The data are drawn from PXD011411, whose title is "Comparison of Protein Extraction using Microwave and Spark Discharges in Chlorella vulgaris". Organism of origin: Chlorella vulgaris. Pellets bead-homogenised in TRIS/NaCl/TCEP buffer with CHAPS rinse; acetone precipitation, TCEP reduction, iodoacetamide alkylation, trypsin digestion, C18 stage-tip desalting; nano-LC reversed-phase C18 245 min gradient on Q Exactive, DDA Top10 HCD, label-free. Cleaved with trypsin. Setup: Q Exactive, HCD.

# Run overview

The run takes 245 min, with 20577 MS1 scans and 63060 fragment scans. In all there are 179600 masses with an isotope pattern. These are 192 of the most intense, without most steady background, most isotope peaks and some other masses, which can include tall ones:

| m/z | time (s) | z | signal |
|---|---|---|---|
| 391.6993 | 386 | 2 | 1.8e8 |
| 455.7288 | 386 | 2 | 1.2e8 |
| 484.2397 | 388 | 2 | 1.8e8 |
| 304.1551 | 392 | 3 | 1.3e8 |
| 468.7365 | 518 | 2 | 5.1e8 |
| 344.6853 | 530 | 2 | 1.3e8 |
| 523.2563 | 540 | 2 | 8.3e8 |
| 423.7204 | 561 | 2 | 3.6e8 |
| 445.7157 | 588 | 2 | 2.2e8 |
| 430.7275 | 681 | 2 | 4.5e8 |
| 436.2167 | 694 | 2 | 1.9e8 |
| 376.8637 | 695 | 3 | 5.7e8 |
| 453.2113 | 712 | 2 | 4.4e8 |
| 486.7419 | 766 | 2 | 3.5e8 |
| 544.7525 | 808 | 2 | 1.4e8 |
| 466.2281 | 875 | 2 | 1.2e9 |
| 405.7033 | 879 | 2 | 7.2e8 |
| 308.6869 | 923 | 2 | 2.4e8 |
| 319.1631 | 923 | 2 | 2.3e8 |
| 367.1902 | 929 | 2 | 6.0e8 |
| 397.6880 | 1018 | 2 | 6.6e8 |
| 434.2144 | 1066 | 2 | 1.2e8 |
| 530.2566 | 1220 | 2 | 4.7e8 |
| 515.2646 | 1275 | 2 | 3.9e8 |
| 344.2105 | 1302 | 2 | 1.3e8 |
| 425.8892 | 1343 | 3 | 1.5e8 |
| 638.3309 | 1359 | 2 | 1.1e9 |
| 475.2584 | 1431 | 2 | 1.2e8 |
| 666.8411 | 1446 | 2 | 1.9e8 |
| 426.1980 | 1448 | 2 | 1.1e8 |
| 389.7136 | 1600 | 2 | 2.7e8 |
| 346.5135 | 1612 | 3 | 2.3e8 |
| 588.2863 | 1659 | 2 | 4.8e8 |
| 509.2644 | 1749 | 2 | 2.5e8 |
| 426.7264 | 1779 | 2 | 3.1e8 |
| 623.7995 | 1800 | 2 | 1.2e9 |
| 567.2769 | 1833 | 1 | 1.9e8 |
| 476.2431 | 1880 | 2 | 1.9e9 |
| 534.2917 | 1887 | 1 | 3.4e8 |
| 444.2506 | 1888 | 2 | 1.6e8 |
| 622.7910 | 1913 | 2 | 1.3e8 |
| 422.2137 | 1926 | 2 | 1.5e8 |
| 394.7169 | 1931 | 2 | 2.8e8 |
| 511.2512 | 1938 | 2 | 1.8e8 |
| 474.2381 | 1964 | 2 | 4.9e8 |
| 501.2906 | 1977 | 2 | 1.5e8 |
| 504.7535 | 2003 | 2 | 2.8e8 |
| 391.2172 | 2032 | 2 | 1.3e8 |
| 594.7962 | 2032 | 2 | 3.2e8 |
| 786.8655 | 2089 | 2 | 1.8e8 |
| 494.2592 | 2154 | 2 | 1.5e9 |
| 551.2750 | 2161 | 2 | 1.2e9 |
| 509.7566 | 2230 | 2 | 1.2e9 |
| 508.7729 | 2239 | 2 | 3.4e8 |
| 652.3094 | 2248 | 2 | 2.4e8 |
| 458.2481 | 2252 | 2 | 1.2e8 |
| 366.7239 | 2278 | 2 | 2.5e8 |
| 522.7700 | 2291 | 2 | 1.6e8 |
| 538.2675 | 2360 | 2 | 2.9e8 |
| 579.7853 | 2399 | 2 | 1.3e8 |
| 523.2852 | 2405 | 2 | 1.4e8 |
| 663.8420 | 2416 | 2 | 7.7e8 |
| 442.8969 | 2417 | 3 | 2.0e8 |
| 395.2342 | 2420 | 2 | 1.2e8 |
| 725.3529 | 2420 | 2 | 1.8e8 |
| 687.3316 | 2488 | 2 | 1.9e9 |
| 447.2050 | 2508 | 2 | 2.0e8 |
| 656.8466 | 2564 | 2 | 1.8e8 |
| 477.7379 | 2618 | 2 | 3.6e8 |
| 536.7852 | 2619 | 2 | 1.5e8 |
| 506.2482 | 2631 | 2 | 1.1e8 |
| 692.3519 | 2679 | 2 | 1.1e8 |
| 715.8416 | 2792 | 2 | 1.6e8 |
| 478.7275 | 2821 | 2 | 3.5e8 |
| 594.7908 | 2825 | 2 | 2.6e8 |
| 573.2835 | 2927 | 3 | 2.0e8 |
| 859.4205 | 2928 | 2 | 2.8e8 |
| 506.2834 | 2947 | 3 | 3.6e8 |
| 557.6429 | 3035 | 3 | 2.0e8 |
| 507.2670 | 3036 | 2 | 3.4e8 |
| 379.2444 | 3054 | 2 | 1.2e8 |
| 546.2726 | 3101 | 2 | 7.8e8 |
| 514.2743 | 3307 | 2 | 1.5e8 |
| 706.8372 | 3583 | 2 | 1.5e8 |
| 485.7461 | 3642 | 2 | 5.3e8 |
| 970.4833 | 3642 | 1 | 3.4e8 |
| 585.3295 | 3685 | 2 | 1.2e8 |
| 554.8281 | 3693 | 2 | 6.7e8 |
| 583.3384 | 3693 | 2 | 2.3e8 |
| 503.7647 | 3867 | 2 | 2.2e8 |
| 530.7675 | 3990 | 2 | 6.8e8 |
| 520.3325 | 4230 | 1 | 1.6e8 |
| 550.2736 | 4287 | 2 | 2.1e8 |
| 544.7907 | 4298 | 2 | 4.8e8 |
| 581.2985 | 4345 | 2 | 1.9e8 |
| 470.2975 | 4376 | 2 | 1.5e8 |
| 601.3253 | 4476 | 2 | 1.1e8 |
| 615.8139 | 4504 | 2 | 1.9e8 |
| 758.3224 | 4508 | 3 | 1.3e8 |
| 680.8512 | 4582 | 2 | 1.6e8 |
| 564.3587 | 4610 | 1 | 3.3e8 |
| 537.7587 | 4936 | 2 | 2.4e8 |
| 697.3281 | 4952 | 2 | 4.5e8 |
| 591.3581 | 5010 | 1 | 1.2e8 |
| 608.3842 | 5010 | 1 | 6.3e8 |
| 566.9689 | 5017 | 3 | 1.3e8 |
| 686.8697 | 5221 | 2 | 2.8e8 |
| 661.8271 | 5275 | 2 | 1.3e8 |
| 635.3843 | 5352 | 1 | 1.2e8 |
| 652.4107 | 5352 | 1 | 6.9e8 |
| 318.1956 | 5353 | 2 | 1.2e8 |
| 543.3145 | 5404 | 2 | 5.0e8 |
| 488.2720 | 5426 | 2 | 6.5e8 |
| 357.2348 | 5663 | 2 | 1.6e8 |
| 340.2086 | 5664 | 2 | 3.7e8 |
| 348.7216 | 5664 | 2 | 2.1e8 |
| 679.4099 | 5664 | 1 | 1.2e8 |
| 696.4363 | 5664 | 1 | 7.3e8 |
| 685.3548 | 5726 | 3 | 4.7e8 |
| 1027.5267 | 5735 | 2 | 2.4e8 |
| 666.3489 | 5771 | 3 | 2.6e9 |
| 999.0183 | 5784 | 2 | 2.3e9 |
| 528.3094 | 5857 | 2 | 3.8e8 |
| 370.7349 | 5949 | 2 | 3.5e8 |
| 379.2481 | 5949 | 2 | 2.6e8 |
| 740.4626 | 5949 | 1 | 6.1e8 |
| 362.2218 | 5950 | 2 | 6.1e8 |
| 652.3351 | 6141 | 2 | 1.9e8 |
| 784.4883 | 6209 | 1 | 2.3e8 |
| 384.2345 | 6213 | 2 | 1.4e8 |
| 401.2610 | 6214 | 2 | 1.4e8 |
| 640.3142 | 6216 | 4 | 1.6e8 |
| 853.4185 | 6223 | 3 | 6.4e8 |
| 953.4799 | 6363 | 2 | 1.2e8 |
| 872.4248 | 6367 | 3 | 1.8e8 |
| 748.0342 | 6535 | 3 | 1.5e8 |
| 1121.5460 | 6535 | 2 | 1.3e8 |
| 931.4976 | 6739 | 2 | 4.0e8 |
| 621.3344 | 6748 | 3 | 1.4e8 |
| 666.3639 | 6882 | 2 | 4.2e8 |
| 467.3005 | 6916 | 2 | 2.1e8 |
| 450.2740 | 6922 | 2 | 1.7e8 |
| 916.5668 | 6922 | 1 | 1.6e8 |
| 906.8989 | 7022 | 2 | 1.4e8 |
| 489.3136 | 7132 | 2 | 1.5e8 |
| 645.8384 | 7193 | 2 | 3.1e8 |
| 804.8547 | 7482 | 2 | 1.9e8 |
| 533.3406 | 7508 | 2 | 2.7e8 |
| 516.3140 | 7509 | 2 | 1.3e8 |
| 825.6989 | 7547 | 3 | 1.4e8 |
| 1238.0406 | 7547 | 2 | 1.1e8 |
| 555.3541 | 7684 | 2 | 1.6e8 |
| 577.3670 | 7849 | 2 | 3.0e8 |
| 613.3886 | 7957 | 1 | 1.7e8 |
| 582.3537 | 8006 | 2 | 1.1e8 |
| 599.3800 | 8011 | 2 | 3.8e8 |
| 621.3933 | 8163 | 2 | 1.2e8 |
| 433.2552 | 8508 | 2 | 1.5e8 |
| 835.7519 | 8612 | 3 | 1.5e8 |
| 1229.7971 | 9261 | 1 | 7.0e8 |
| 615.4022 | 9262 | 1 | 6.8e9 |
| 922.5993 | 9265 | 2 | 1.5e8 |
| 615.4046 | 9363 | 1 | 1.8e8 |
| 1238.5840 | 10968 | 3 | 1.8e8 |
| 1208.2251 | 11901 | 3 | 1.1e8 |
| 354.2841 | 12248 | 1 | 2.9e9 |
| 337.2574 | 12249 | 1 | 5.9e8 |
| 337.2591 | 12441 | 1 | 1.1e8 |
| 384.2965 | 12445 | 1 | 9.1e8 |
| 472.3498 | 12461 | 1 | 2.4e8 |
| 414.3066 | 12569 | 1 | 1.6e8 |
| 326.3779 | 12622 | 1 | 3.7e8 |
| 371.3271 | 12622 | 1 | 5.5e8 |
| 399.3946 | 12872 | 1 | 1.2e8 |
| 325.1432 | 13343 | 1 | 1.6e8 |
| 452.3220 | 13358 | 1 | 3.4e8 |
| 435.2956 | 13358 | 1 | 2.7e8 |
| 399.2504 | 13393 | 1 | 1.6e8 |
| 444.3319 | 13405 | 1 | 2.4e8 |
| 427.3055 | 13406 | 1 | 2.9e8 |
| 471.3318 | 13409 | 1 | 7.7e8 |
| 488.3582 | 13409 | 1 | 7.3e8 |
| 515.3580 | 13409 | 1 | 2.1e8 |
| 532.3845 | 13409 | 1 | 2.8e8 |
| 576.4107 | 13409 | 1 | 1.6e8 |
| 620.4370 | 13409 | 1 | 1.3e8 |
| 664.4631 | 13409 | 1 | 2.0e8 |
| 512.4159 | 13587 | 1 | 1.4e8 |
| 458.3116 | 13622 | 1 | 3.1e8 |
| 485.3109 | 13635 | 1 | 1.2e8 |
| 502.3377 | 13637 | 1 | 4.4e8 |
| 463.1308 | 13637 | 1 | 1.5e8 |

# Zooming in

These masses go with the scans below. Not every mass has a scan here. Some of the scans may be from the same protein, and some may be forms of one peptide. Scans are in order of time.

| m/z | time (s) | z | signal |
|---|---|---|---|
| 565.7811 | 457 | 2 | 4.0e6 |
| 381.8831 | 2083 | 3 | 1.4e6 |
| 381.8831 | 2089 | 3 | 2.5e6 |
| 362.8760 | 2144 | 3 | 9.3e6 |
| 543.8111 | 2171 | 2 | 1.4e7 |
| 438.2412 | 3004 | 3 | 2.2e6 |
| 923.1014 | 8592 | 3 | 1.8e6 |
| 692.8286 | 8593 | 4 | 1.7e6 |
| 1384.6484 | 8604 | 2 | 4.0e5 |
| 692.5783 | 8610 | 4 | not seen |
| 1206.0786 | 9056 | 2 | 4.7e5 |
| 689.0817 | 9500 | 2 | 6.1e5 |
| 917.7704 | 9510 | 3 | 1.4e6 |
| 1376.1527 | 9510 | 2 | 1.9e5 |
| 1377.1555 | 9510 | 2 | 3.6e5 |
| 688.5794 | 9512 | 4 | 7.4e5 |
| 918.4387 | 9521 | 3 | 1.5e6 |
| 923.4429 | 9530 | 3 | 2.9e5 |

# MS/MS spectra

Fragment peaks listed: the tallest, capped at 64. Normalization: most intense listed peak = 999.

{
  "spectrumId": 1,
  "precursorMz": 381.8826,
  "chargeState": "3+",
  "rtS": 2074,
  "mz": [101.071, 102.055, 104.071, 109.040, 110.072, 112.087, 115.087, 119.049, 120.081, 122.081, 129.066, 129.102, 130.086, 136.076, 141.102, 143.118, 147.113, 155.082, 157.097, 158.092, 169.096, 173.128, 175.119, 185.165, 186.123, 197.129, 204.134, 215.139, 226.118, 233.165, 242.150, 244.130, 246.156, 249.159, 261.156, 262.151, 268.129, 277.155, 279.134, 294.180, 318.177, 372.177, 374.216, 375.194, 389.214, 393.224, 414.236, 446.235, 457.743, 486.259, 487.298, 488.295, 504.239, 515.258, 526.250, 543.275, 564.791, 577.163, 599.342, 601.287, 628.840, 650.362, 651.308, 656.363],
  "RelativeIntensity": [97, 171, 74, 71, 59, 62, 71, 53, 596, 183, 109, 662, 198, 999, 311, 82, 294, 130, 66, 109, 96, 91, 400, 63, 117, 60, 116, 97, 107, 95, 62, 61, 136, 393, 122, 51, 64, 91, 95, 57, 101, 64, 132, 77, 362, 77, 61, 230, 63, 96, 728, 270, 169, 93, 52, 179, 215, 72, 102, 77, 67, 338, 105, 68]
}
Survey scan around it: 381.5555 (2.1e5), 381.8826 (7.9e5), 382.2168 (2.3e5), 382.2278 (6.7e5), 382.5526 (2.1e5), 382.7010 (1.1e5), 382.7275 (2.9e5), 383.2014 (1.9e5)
Candidates, best first:
* [Carbamidomethyl]-KVEEIVGANK 0.35
Protein: Thioredoxin (D9Q98_007762, A0A9D4THJ6), if the peptide is right
Peaks accounted for: y1-18 at 129.102, y4 at 389.214, y1 at 147.113, y1-17 at 130.086, b4 at 543.275, imm. E at 102.055, y2 at 261.156, b1 at 186.123, b5 at 656.363, b3 at 414.236, y2-17 at 244.130, b4-17 at 526.250

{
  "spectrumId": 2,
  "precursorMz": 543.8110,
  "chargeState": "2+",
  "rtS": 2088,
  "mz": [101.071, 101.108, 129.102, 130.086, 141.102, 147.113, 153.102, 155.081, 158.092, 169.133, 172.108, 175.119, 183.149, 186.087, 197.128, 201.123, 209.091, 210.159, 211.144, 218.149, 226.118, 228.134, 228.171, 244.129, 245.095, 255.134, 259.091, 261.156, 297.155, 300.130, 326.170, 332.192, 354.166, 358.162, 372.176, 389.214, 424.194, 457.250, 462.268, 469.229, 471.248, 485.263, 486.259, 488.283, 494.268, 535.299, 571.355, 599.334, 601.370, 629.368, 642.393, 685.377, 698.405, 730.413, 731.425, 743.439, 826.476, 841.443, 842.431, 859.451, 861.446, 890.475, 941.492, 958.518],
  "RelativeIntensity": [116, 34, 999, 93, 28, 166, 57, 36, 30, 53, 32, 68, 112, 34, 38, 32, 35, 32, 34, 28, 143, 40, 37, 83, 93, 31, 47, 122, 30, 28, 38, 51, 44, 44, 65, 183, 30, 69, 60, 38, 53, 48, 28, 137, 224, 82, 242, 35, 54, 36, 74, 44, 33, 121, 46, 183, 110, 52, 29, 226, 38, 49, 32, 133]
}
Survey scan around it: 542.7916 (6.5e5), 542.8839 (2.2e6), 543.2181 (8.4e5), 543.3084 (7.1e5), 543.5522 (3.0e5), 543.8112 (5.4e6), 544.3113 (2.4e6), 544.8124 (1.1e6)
Candidates, best first:
* KVEEIVGANK 0.99
Protein: Thioredoxin (D9Q98_007762, A0A9D4THJ6)
Peaks accounted for: y1-18 at 129.102, y8 at 859.451, y4 at 389.214, y1 at 147.113, y5 at 488.283, y9 at 958.518, y2 at 261.156, y7 at 730.413, b8 at 826.476, y1-17 at 130.086, y2-17 at 244.129, prec-17^2 at 535.299, internal EEI at 372.176, y6 at 601.370, y5-17 at 471.248, y8-18 at 841.443, y3 at 332.192, internal VEE at 358.162, internal EEI-18 at 354.166, internal VGA at 228.134, b4-17 at 469.229, b2 at 228.171, b5 at 599.334, b2-17 at 211.144, a1 at 101.108, b6 at 698.405, y9-17 at 941.492, b2-18 at 210.159, y8-17 at 842.431, b4 at 486.259

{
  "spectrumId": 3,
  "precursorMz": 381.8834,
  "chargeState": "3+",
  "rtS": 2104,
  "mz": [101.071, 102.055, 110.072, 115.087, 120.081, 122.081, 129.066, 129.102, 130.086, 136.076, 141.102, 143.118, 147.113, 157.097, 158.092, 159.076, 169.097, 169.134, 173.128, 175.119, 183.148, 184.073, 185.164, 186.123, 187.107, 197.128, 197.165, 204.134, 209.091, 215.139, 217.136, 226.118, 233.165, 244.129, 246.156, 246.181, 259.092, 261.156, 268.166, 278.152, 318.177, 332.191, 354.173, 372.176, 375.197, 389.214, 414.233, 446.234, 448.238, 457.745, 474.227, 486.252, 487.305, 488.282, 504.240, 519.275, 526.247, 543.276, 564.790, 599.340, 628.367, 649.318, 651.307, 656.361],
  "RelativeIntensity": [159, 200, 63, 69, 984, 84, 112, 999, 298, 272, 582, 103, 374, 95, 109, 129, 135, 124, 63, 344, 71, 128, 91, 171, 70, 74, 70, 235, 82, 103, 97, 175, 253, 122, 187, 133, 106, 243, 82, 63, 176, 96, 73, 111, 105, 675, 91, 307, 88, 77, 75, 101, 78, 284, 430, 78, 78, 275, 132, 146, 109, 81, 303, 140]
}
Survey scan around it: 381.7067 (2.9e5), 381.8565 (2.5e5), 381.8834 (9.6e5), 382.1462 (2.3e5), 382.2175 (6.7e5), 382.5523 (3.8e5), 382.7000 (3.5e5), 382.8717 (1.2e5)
Relative to scan 2, this peptide measures about 57.02 Da heavier. Recurring here: scan 2's y1, y2, y3, y4 and y5. Shifted by that mass: scan 2's b4 to 543.276, b5 to 656.361.
Candidates, best first:
* [Carbamidomethyl]-KVEEIVGANK 0.70
Protein: Thioredoxin (D9Q98_007762, A0A9D4THJ6), if the peptide is right
Peaks accounted for: y1-18 at 129.102, y4 at 389.214, y1 at 147.113, y1-17 at 130.086, y5 at 488.282, b4 at 543.276, y2 at 261.156, imm. E at 102.055, b1 at 186.123, b5 at 656.361, y2-17 at 244.129, internal EEI at 372.176, a5 at 628.367, y3 at 332.191, b3 at 414.233, b2-17 at 268.166, b4-17 at 526.247

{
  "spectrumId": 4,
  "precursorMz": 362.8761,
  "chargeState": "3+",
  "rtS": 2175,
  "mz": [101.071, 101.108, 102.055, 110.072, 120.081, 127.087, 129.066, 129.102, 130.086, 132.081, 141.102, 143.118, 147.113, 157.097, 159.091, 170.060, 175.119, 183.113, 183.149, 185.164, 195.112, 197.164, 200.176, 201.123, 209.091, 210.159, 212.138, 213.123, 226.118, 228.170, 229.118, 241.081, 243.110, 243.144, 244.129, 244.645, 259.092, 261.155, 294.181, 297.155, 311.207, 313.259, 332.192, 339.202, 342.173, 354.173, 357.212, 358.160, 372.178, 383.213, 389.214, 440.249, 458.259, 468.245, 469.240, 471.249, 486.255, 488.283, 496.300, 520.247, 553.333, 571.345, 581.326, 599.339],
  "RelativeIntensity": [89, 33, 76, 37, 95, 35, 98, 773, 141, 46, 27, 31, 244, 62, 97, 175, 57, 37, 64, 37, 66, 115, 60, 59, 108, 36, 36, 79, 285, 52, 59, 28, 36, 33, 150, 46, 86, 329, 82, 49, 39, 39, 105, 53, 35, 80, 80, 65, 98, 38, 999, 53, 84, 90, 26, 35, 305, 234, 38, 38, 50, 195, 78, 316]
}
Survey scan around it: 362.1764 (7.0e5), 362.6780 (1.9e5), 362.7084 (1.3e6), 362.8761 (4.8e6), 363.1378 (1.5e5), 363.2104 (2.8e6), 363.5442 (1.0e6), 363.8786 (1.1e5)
Same neutral mass as scan 2, at another charge. Recurring here: that scan's b2, b4, b5, y1, y2, y3, y4 and y5.
Candidates, best first:
* KVEEIVGANK 0.99
Protein: Thioredoxin (D9Q98_007762, A0A9D4THJ6)
Peaks accounted for: y4 at 389.214, y1-18 at 129.102, y2 at 261.155, b5 at 599.339, b4 at 486.255, y1 at 147.113, y5 at 488.283, a5 at 571.345, y2-17 at 244.129, y1-17 at 130.086, y3 at 332.192, internal EEI at 372.178, internal GA at 129.066, b4-18 at 468.245, internal GA-28 at 101.071, internal EE at 259.092, a4 at 458.259, b3 at 357.212, b5-18 at 581.326, imm. E at 102.055, y4^2 at 195.112, internal VEE at 358.160, internal VG at 157.097, a2 at 200.176, internal VE-28 at 201.123, internal VE at 229.118, b3-18 at 339.202, b2 at 228.170, y5^2 at 244.645, internal GAN at 243.110, b2-18 at 210.159, y2-18 at 243.144, a1 at 101.108, internal EE-18 at 241.081

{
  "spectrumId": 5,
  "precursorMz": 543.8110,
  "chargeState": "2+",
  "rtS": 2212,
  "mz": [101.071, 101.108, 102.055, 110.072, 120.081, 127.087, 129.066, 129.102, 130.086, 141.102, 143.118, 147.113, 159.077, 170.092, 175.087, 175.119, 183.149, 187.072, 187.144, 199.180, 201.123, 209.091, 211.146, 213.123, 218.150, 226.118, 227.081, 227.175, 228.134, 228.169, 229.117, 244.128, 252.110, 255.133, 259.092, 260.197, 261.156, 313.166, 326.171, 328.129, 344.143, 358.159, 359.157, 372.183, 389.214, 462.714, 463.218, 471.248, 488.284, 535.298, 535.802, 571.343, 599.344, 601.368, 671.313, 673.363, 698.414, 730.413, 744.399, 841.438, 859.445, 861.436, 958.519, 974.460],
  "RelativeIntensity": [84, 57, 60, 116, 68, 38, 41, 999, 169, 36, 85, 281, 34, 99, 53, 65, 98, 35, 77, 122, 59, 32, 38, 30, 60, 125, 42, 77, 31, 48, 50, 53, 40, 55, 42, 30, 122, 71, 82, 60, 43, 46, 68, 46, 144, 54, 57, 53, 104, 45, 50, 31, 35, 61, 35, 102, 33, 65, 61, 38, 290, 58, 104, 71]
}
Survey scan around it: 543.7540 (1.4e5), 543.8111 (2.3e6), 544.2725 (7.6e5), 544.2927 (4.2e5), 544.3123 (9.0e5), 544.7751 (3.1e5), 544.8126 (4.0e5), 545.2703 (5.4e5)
The same precursor as scan 2, but 2 min later. Recurring here: scan 2's y1, y2, y4, y5, y6, y7, y8 and y9.
Candidates, best first:
* KVEEIVGANK 0.99
Protein: Thioredoxin (D9Q98_007762, A0A9D4THJ6)
Peaks accounted for: y1-18 at 129.102, y8 at 859.445, y1 at 147.113, y1-17 at 130.086, y4 at 389.214, y2 at 261.156, y5 at 488.284, y9 at 958.519, y7 at 730.413, y6 at 601.368, imm. E at 102.055, a1 at 101.108, y5-17 at 471.248, y2-17 at 244.128, prec-17^2 13C at 535.802, b2 at 228.169, internal VEE at 358.159, y4-17 at 372.183, prec-17^2 at 535.298, y8-18 at 841.438, b2-17 at 211.146, b5 at 599.344, b6 at 698.414, internal VGA at 228.134, a5 at 571.343

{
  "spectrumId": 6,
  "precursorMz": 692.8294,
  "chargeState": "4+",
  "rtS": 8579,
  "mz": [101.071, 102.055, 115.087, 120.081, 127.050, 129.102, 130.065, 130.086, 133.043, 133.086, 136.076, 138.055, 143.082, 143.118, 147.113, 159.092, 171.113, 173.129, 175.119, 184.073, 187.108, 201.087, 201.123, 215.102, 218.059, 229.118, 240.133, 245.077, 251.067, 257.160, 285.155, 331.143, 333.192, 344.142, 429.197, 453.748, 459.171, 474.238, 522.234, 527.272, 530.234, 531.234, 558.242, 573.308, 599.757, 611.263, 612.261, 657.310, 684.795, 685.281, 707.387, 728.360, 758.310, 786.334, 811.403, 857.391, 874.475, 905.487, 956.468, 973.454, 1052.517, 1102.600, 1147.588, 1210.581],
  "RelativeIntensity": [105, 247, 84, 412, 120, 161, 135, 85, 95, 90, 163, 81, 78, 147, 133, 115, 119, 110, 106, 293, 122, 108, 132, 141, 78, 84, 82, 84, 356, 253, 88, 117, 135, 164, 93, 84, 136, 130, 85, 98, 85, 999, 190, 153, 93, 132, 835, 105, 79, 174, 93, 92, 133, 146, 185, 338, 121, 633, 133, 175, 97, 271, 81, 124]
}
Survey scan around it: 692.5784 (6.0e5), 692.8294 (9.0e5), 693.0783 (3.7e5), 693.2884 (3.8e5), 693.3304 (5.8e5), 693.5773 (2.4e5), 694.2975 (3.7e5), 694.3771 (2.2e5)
Candidates, best first:
* VDVDEVEAVAAEC[Carbamidomethyl]GISAM[Oxidation]PTFQVWK with an M+1 precursor 0.99
Protein: Thioredoxin (D9Q98_007762, A0A9D4THJ6)
Peaks accounted for: y7 at 905.487, imm. F at 120.081, b8 at 857.391, imm. E at 102.055, b5 at 558.242, internal VDE at 344.142, y1-18 at 129.102, b2 at 215.102, internal DVDE at 459.171, y2 at 333.192, b9 at 956.468, y1 at 147.113, internal PTFQ at 474.238, y10 at 1210.581, a2 at 187.108, internal C[Carbamidomethyl]GI at 331.143, imm. W at 159.092, imm. Q at 101.071, b6 at 657.310, y8 at 1052.517, imm. C(cam) at 133.043, y5 at 707.387, b4 at 429.197, y1-17 at 130.086

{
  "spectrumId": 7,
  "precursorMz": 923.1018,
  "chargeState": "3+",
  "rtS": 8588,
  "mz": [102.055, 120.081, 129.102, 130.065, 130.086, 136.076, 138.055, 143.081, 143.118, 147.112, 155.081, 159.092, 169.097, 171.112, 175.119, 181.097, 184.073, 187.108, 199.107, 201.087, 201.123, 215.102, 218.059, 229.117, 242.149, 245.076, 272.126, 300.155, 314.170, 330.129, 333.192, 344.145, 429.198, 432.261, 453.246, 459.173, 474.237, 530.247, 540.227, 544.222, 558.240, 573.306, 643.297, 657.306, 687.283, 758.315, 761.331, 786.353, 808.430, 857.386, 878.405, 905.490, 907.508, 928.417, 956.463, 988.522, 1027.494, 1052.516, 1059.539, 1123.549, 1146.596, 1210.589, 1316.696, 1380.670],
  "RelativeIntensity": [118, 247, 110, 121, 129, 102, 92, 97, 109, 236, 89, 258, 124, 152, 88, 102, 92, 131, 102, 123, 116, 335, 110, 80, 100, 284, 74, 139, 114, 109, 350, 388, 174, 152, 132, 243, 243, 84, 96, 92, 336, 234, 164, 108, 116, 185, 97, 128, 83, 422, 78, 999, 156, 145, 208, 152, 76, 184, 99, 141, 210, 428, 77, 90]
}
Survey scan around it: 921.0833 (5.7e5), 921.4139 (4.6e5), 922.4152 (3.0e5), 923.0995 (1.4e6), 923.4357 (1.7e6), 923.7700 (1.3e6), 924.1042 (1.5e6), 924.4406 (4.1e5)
Candidates, best first:
* VDVDEVEAVAAEC[Carbamidomethyl]GISAM[Oxidation]PTFQVWK 0.99
Protein: Thioredoxin (D9Q98_007762, A0A9D4THJ6)
Peaks accounted for: y7 at 905.490, y10 at 1210.589, b8 at 857.386, internal VDE at 344.145, y2 at 333.192, b5 at 558.240, b2 at 215.102, internal DE at 245.076, imm. W at 159.092, imm. F at 120.081, internal DVDE at 459.173, internal PTFQ at 474.237, y1 at 147.112, internal PTFQV at 573.306, y10-64 at 1146.596, b9 at 956.463, y8 at 1052.516, b4 at 429.198, internal AV at 171.112, y8-64 at 988.522, y3 at 432.261, y9 at 1123.549, internal VEA at 300.155, y7^2 at 453.246, a2 at 187.108, y1-17 at 130.086, b7 at 786.353, internal EA at 201.087, imm. E at 102.055, internal IS at 201.123, b3 at 314.170, y1-18 at 129.102, internal C[Carbamidomethyl]G at 218.059, internal DVD at 330.129, internal AV-28 at 143.118, b6 at 657.306, internal PT at 199.107, internal PT-18 at 181.097, internal AVA at 242.149, internal AA at 143.081, b5-18 at 540.227, a5 at 530.247, y6 at 808.430, internal EV at 229.117, y12-64 at 1316.696, b10 at 1027.494

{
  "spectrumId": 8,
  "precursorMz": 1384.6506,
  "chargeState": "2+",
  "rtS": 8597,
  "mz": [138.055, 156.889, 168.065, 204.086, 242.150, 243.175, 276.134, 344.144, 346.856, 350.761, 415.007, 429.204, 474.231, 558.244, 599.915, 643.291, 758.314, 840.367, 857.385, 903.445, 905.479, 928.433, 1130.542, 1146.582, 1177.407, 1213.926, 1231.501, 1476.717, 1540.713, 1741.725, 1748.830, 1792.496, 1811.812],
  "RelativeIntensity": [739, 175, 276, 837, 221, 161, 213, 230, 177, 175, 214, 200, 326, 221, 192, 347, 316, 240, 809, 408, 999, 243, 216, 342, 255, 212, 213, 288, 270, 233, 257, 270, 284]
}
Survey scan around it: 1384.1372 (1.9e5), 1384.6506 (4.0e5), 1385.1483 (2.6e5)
Candidates, best first:
* VDVDEVEAVAAEC[Carbamidomethyl]GISAM[Oxidation]PTFQVWK with an M+1 precursor 0.90
Protein: Thioredoxin (D9Q98_007762, A0A9D4THJ6)
Peaks accounted for: y7 at 905.479, b8 at 857.385, y10-64 at 1146.582, internal PTFQ at 474.231, y13-64 at 1476.717, y16 at 1811.812, y13 at 1540.713, internal VDE at 344.144, b5 at 558.244, internal AVA at 242.150, b4 at 429.204

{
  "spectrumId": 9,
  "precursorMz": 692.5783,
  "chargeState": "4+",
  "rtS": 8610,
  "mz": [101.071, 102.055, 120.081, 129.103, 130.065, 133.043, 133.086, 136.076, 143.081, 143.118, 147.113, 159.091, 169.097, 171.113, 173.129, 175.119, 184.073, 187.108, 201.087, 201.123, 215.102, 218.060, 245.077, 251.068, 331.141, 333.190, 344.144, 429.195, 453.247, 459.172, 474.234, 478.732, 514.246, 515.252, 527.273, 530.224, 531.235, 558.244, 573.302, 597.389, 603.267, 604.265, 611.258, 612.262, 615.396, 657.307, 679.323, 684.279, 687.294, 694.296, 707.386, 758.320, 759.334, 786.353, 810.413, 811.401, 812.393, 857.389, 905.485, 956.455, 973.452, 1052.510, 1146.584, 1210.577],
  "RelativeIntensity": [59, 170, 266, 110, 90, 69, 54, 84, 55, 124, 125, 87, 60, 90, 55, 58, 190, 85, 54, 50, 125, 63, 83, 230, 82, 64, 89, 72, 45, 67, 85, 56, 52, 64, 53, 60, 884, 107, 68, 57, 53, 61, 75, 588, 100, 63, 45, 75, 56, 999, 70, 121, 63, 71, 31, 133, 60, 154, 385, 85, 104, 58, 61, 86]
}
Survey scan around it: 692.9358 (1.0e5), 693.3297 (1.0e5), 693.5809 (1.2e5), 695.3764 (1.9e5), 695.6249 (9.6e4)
Same neutral mass as scan 7, at another charge and at about the same time. Recurring here: that scan's b8, b9, y1, y2, y7, y7^2, y8 and y10.
Candidates, best first:
* VDVDEVEAVAAEC[Carbamidomethyl]GISAM[Oxidation]PTFQVWK 0.99
Protein: Thioredoxin (D9Q98_007762, A0A9D4THJ6)
Peaks accounted for: y7 at 905.485, imm. F at 120.081, imm. E at 102.055, b8 at 857.389, y1 at 147.113, b2 at 215.102, y1-18 at 129.103, b5 at 558.244, internal VDE at 344.144, imm. W at 159.091, y10 at 1210.577, b9 at 956.455, a2 at 187.108, internal PTFQ at 474.234, internal C[Carbamidomethyl]GI at 331.141, b4 at 429.195, b7 at 786.353, y5 at 707.386, imm. C(cam) at 133.043, internal PTFQV at 573.302, internal DVDE at 459.172, y2 at 333.190, b6 at 657.307, y10-64 at 1146.584, imm. Q at 101.071, y8 at 1052.510, y7^2 at 453.247

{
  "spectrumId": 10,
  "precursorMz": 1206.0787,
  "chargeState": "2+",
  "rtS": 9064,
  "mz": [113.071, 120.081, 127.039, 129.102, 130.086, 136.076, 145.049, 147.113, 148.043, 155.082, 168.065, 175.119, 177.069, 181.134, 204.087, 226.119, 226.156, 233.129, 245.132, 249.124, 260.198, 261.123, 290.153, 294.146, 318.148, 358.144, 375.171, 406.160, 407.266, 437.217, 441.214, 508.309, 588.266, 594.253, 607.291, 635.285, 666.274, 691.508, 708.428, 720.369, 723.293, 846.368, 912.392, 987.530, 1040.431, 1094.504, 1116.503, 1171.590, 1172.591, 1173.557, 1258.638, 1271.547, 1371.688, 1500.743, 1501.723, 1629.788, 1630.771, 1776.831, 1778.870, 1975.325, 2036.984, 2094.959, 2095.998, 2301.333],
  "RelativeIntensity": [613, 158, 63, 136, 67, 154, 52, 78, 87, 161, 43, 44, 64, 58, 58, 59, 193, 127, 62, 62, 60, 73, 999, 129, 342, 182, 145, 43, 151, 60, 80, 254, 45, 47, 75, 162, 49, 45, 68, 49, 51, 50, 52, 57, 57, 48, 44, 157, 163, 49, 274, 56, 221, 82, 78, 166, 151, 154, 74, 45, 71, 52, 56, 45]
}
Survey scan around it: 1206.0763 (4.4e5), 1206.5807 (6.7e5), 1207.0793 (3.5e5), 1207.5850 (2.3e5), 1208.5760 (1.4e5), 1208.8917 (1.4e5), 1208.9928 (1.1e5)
Candidates, best first:
* [Carbamidomethyl]-M[Oxidation]IGPYFEELSGQYDTVTFLK 0.70
Protein: Thioredoxin (D9Q98_007762, A0A9D4THJ6), if the peptide is right
Peaks accounted for: a2 at 290.153, b2 at 318.148, y11 at 1258.638, y4 at 508.309, y14 at 1629.788, y10 13C at 1172.591, b5 at 635.285, internal GP at 155.082, imm. F at 120.081, y10 at 1171.590, imm. Y at 136.076, y3 at 407.266, b3 at 375.171, y1-18 at 129.102, internal PY-28 at 233.129, y13 at 1500.743, y1 at 147.113, a5 at 607.291, internal PY at 261.123, y17 at 2036.984, y6 at 708.428, y1-17 at 130.086, a1 at 177.069, internal TF at 249.124, y2 at 260.198, b8 at 1040.431, internal PYFEE at 666.274, internal FEE at 406.160

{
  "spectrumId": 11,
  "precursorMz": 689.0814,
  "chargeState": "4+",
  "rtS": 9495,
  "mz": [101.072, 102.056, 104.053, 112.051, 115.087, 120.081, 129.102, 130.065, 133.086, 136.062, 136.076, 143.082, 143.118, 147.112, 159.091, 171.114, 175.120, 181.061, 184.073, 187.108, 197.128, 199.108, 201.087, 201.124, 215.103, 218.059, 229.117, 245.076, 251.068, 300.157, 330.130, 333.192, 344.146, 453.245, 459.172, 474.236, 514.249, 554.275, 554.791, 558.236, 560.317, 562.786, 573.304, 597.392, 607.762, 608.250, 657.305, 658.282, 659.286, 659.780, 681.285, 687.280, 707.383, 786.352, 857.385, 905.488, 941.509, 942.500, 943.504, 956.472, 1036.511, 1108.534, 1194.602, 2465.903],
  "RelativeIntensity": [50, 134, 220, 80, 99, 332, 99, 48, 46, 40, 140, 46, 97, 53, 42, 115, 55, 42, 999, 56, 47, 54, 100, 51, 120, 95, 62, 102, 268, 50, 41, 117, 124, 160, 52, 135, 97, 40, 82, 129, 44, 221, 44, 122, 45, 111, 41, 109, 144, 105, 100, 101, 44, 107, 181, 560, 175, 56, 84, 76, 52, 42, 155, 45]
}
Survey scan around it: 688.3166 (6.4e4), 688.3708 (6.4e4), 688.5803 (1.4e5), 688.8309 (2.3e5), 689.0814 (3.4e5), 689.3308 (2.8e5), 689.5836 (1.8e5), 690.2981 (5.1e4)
Candidates, best first:
* VDVDEVEAVAAEC[Carbamidomethyl]GISAMPTFQVWK with an M+2 precursor 0.99
Protein: Thioredoxin (D9Q98_007762, A0A9D4THJ6)
Peaks accounted for: y7 at 905.488, imm. F at 120.081, imm. M at 104.053, b8 at 857.385, y7^2 at 453.245, y10 at 1194.602, internal PTFQ at 474.236, imm. E at 102.056, b5 at 558.236, internal VDE at 344.146, b2 at 215.103, y2 at 333.192, b7 at 786.352, y1-18 at 129.102, b9 at 956.472, a2 at 187.108, y1 at 147.112, y8 at 1036.511, internal DVDE at 459.172, internal VEA at 300.157, imm. Q at 101.072, internal PTFQV at 573.304, y5 at 707.383, y4 at 560.317, imm. W at 159.091, b6 at 657.305, internal DVD at 330.130

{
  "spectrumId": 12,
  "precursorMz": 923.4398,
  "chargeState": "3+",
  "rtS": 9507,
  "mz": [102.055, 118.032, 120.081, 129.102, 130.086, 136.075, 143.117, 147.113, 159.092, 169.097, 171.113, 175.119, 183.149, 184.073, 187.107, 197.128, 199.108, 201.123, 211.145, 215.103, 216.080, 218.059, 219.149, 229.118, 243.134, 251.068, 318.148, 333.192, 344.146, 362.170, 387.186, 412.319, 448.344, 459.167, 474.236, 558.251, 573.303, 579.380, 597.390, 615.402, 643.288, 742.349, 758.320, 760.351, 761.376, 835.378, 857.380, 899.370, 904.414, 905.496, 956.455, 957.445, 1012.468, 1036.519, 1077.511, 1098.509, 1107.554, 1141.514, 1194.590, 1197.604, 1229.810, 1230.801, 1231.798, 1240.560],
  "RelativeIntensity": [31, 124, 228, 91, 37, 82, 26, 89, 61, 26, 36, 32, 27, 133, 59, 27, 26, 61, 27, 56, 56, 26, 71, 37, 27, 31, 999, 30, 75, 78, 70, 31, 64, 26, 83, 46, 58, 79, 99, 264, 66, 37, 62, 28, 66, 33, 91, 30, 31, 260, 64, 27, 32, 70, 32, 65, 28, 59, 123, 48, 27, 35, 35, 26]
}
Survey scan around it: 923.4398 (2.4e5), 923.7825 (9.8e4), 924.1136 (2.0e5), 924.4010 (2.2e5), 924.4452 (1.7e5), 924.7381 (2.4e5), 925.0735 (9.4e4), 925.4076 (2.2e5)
Candidates, best first:
* VDVDEVEAVAAEC[Carbamidomethyl]GISAM[Oxidation]PTFQVWK with an M+1 precursor 0.80
Protein: Thioredoxin (D9Q98_007762, A0A9D4THJ6), if the peptide is right
Peaks accounted for: y7 at 905.496, imm. F at 120.081, b8 at 857.380, y1-18 at 129.102, y1 at 147.113, internal PTFQ at 474.236, internal VDE at 344.146, b9 at 956.455, imm. W at 159.092, a2 at 187.107, internal PTFQV at 573.303, b2 at 215.103, b5 at 558.251, y1-17 at 130.086, y14^2 at 835.378, imm. E at 102.055, y2 at 333.192

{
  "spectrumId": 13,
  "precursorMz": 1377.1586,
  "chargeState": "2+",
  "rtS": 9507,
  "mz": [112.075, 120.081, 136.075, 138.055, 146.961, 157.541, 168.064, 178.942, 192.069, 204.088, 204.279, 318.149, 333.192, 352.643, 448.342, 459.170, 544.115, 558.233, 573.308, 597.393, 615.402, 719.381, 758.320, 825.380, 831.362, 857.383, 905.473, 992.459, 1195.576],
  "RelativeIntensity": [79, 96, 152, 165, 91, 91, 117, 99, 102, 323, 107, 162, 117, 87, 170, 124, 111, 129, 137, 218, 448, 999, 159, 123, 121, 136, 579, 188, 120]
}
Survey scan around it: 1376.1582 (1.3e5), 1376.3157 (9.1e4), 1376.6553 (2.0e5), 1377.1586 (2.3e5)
Candidates, best first:
* VDVDEVEAVAAEC[Carbamidomethyl]GISAMPTFQVWK with an M+2 precursor 0.60
Protein: Thioredoxin (D9Q98_007762, A0A9D4THJ6), if the peptide is right
Peaks accounted for: y7 at 905.473, b8 at 857.383, b5 at 558.233, y2 at 333.192, imm. F at 120.081

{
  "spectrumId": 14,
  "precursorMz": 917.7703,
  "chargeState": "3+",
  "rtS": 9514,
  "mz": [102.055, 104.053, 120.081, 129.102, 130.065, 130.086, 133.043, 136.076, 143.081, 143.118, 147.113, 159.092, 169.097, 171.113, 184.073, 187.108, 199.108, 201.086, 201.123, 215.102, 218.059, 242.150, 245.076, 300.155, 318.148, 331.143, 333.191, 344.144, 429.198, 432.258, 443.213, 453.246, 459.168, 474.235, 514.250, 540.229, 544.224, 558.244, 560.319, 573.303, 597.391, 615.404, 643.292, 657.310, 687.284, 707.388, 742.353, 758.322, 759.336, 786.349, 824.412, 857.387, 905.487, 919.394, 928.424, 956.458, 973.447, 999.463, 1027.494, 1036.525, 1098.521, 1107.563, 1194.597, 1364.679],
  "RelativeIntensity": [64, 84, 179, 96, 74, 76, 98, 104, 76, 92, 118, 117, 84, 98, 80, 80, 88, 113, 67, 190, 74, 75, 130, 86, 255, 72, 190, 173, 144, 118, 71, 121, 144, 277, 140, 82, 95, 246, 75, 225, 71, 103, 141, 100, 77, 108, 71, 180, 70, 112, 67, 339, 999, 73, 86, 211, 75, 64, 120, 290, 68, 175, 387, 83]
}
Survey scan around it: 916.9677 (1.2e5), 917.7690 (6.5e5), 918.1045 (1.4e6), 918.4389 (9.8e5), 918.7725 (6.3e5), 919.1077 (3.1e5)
Against scan 7, the neutral mass is about 15.99 Da lighter. The peaks in common include that scan's b8, b9, b10, y1, y2, y3, y7 and y7^2. Shifted by that mass: scan 7's y8 to 1036.525, y9 to 1107.563, y10 to 1194.597.
Candidates, best first:
* VDVDEVEAVAAEC[Carbamidomethyl]GISAMPTFQVWK 0.99
Protein: Thioredoxin (D9Q98_007762, A0A9D4THJ6)
Peaks accounted for: y7 at 905.487, y10 at 1194.597, b8 at 857.387, y8 at 1036.525, internal PTFQ at 474.235, b5 at 558.244, internal PTFQV at 573.303, b9 at 956.458, y2 at 333.191, b2 at 215.102, imm. F at 120.081, y9 at 1107.563, internal VDE at 344.144, b4 at 429.198, internal DVDE at 459.168, internal DE at 245.076, y7^2 at 453.246, b10 at 1027.494, y1 at 147.113, y3 at 432.258, imm. W at 159.092, internal EA at 201.086, b7 at 786.349, y5 at 707.388, b6 at 657.310, imm. C(cam) at 133.043, internal AV at 171.113, y1-18 at 129.102, internal AV-28 at 143.118, internal PT at 199.108, internal VEA at 300.155, imm. M at 104.053, b5-18 at 540.229, a2 at 187.108, y1-17 at 130.086, internal AA at 143.081, internal AVA at 242.150, y4 at 560.319, internal C[Carbamidomethyl]G at 218.059, internal C[Carbamidomethyl]GI at 331.143, internal VDEV at 443.213, b11 at 1098.521, internal IS at 201.123, imm. E at 102.055

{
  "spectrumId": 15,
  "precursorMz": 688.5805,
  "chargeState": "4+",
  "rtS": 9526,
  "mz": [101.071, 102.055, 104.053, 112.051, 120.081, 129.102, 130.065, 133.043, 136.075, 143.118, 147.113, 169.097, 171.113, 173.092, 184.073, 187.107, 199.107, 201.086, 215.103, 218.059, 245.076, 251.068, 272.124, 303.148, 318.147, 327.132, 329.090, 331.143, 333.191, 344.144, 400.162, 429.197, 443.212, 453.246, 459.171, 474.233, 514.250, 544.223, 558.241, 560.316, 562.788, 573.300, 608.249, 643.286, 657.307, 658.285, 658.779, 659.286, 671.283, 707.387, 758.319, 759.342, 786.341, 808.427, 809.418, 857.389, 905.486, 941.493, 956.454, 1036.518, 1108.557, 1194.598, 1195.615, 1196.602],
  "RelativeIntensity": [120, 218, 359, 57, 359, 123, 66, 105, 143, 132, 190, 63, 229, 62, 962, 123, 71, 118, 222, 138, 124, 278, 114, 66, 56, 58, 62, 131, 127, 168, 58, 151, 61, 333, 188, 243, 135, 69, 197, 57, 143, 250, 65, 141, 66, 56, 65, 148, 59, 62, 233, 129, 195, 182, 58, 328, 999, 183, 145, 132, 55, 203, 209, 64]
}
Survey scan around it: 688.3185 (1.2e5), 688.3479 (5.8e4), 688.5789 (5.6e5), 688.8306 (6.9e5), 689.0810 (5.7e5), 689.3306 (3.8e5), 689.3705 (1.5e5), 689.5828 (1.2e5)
Same neutral mass as scan 14, in a different charge state and at about the same time. Shared peaks include that scan's y1, y2, y4, y5, y7, y7^2, y8 and y10.
Candidates, best first:
* VDVDEVEAVAAEC[Carbamidomethyl]GISAMPTFQVWK 0.99
Protein: Thioredoxin (D9Q98_007762, A0A9D4THJ6)
Peaks accounted for: y7 at 905.486, imm. M at 104.053, imm. F at 120.081, y7^2 at 453.246, b8 at 857.389, internal PTFQV at 573.300, internal PTFQ at 474.233, internal AV at 171.113, b2 at 215.103, imm. E at 102.055, y10 at 1194.598, b5 at 558.241, b7 at 786.341, y1 at 147.113, internal DVDE at 459.171, y6 at 808.427, internal VDE at 344.144, b4 at 429.197, b9 at 956.454, internal C[Carbamidomethyl]G at 218.059, y8 at 1036.518, internal AV-28 at 143.118, internal C[Carbamidomethyl]GI at 331.143, y2 at 333.191, internal DE at 245.076, a2 at 187.107, y1-18 at 129.102, imm. Q at 101.071, internal EA at 201.086, internal AAE at 272.124, imm. C(cam) at 133.043, internal PT at 199.107, b6 at 657.307, internal EA-28 at 173.092, y5 at 707.387, internal VDEV at 443.212, y4 at 560.316

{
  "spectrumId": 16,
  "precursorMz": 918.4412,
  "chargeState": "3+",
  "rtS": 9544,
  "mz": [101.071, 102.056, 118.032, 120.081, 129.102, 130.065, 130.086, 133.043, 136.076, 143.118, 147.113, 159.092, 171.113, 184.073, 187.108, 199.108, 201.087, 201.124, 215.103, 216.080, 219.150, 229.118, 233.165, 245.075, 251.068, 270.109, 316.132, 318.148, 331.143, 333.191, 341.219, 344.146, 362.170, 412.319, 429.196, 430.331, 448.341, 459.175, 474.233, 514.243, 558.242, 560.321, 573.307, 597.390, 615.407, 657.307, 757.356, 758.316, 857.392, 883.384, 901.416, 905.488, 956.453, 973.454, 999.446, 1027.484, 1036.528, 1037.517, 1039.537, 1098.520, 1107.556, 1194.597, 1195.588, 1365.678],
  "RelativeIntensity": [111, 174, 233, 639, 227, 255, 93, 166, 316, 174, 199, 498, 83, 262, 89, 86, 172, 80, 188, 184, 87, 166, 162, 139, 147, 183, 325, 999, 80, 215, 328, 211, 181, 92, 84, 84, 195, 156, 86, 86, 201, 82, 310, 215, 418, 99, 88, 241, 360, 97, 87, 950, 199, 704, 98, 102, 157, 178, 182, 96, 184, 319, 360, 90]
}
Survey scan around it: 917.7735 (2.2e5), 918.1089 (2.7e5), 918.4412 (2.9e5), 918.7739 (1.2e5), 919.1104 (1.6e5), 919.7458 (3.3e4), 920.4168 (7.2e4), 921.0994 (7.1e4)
Candidates, best first:
* VDVDEVEAVAAEC[Carbamidomethyl]GISAMPTFQVWK with an M+2 precursor 0.99
Protein: Thioredoxin (D9Q98_007762, A0A9D4THJ6)
Peaks accounted for: y7 at 905.488, imm. F at 120.081, imm. W at 159.092, b8 at 857.392, y10 at 1194.597, y1-18 at 129.102, y2 at 333.191, internal VDE at 344.146, b5 at 558.242, b9 at 956.453, y1 at 147.113, b2 at 215.103, y9 at 1107.556, imm. E at 102.056, imm. C(cam) at 133.043, y8 at 1036.528, internal DVDE at 459.175, imm. Q at 101.071, b10 at 1027.484, b6 at 657.307, b11 at 1098.520, y1-17 at 130.086, a2 at 187.108, internal PTFQ at 474.233, b4 at 429.196, y4 at 560.321, internal C[Carbamidomethyl]GI at 331.143

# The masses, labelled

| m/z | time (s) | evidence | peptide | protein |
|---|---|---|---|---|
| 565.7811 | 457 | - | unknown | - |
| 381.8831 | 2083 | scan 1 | [Carbamidomethyl]-KVEEIVGANK (only a guess) | Thioredoxin (A0A9D4THJ6), if the peptide is right |
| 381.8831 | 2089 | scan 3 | [Carbamidomethyl]-KVEEIVGANK (uncertain) | Thioredoxin (A0A9D4THJ6), if the peptide is right |
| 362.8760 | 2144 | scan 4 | KVEEIVGANK | Thioredoxin (A0A9D4THJ6) |
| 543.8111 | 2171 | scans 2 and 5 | KVEEIVGANK | Thioredoxin (A0A9D4THJ6) |
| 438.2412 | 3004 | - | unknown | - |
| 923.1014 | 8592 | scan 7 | VDVDEVEAVAAEC[Carbamidomethyl]GISAM[Oxidation]PTFQVWK | Thioredoxin (A0A9D4THJ6) |
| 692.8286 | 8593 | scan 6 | VDVDEVEAVAAEC[Carbamidomethyl]GISAM[Oxidation]PTFQVWK with an M+1 precursor | Thioredoxin (A0A9D4THJ6) |
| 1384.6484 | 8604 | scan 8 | VDVDEVEAVAAEC[Carbamidomethyl]GISAM[Oxidation]PTFQVWK with an M+1 precursor | Thioredoxin (A0A9D4THJ6) |
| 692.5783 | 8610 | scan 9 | VDVDEVEAVAAEC[Carbamidomethyl]GISAM[Oxidation]PTFQVWK | Thioredoxin (A0A9D4THJ6) |
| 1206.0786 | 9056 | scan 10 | [Carbamidomethyl]-M[Oxidation]IGPYFEELSGQYDTVTFLK (uncertain) | Thioredoxin (A0A9D4THJ6), if the peptide is right |
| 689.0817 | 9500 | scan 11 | VDVDEVEAVAAEC[Carbamidomethyl]GISAMPTFQVWK with an M+2 precursor | Thioredoxin (A0A9D4THJ6) |
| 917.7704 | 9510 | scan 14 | VDVDEVEAVAAEC[Carbamidomethyl]GISAMPTFQVWK | Thioredoxin (A0A9D4THJ6) |
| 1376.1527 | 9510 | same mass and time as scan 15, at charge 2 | VDVDEVEAVAAEC[Carbamidomethyl]GISAMPTFQVWK | Thioredoxin (A0A9D4THJ6) |
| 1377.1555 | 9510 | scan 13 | VDVDEVEAVAAEC[Carbamidomethyl]GISAMPTFQVWK with an M+2 precursor (uncertain) | Thioredoxin (A0A9D4THJ6), if the peptide is right |
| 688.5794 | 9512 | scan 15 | VDVDEVEAVAAEC[Carbamidomethyl]GISAMPTFQVWK | Thioredoxin (A0A9D4THJ6) |
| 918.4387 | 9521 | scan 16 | VDVDEVEAVAAEC[Carbamidomethyl]GISAMPTFQVWK with an M+2 precursor | Thioredoxin (A0A9D4THJ6) |
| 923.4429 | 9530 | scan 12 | VDVDEVEAVAAEC[Carbamidomethyl]GISAM[Oxidation]PTFQVWK with an M+1 precursor (uncertain) | Thioredoxin (A0A9D4THJ6), if the peptide is right |

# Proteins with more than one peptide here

- Scans 2, 4, 5, 6, 7, 8, 9, 11, 14, 15 and 16: 2 peptides of Thioredoxin (D9Q98_007762, A0A9D4THJ6). These scans cover residues 59-83 and 87-96 of its 115 residues. Scans 1, 3, 10, 12 and 13 may belong here too.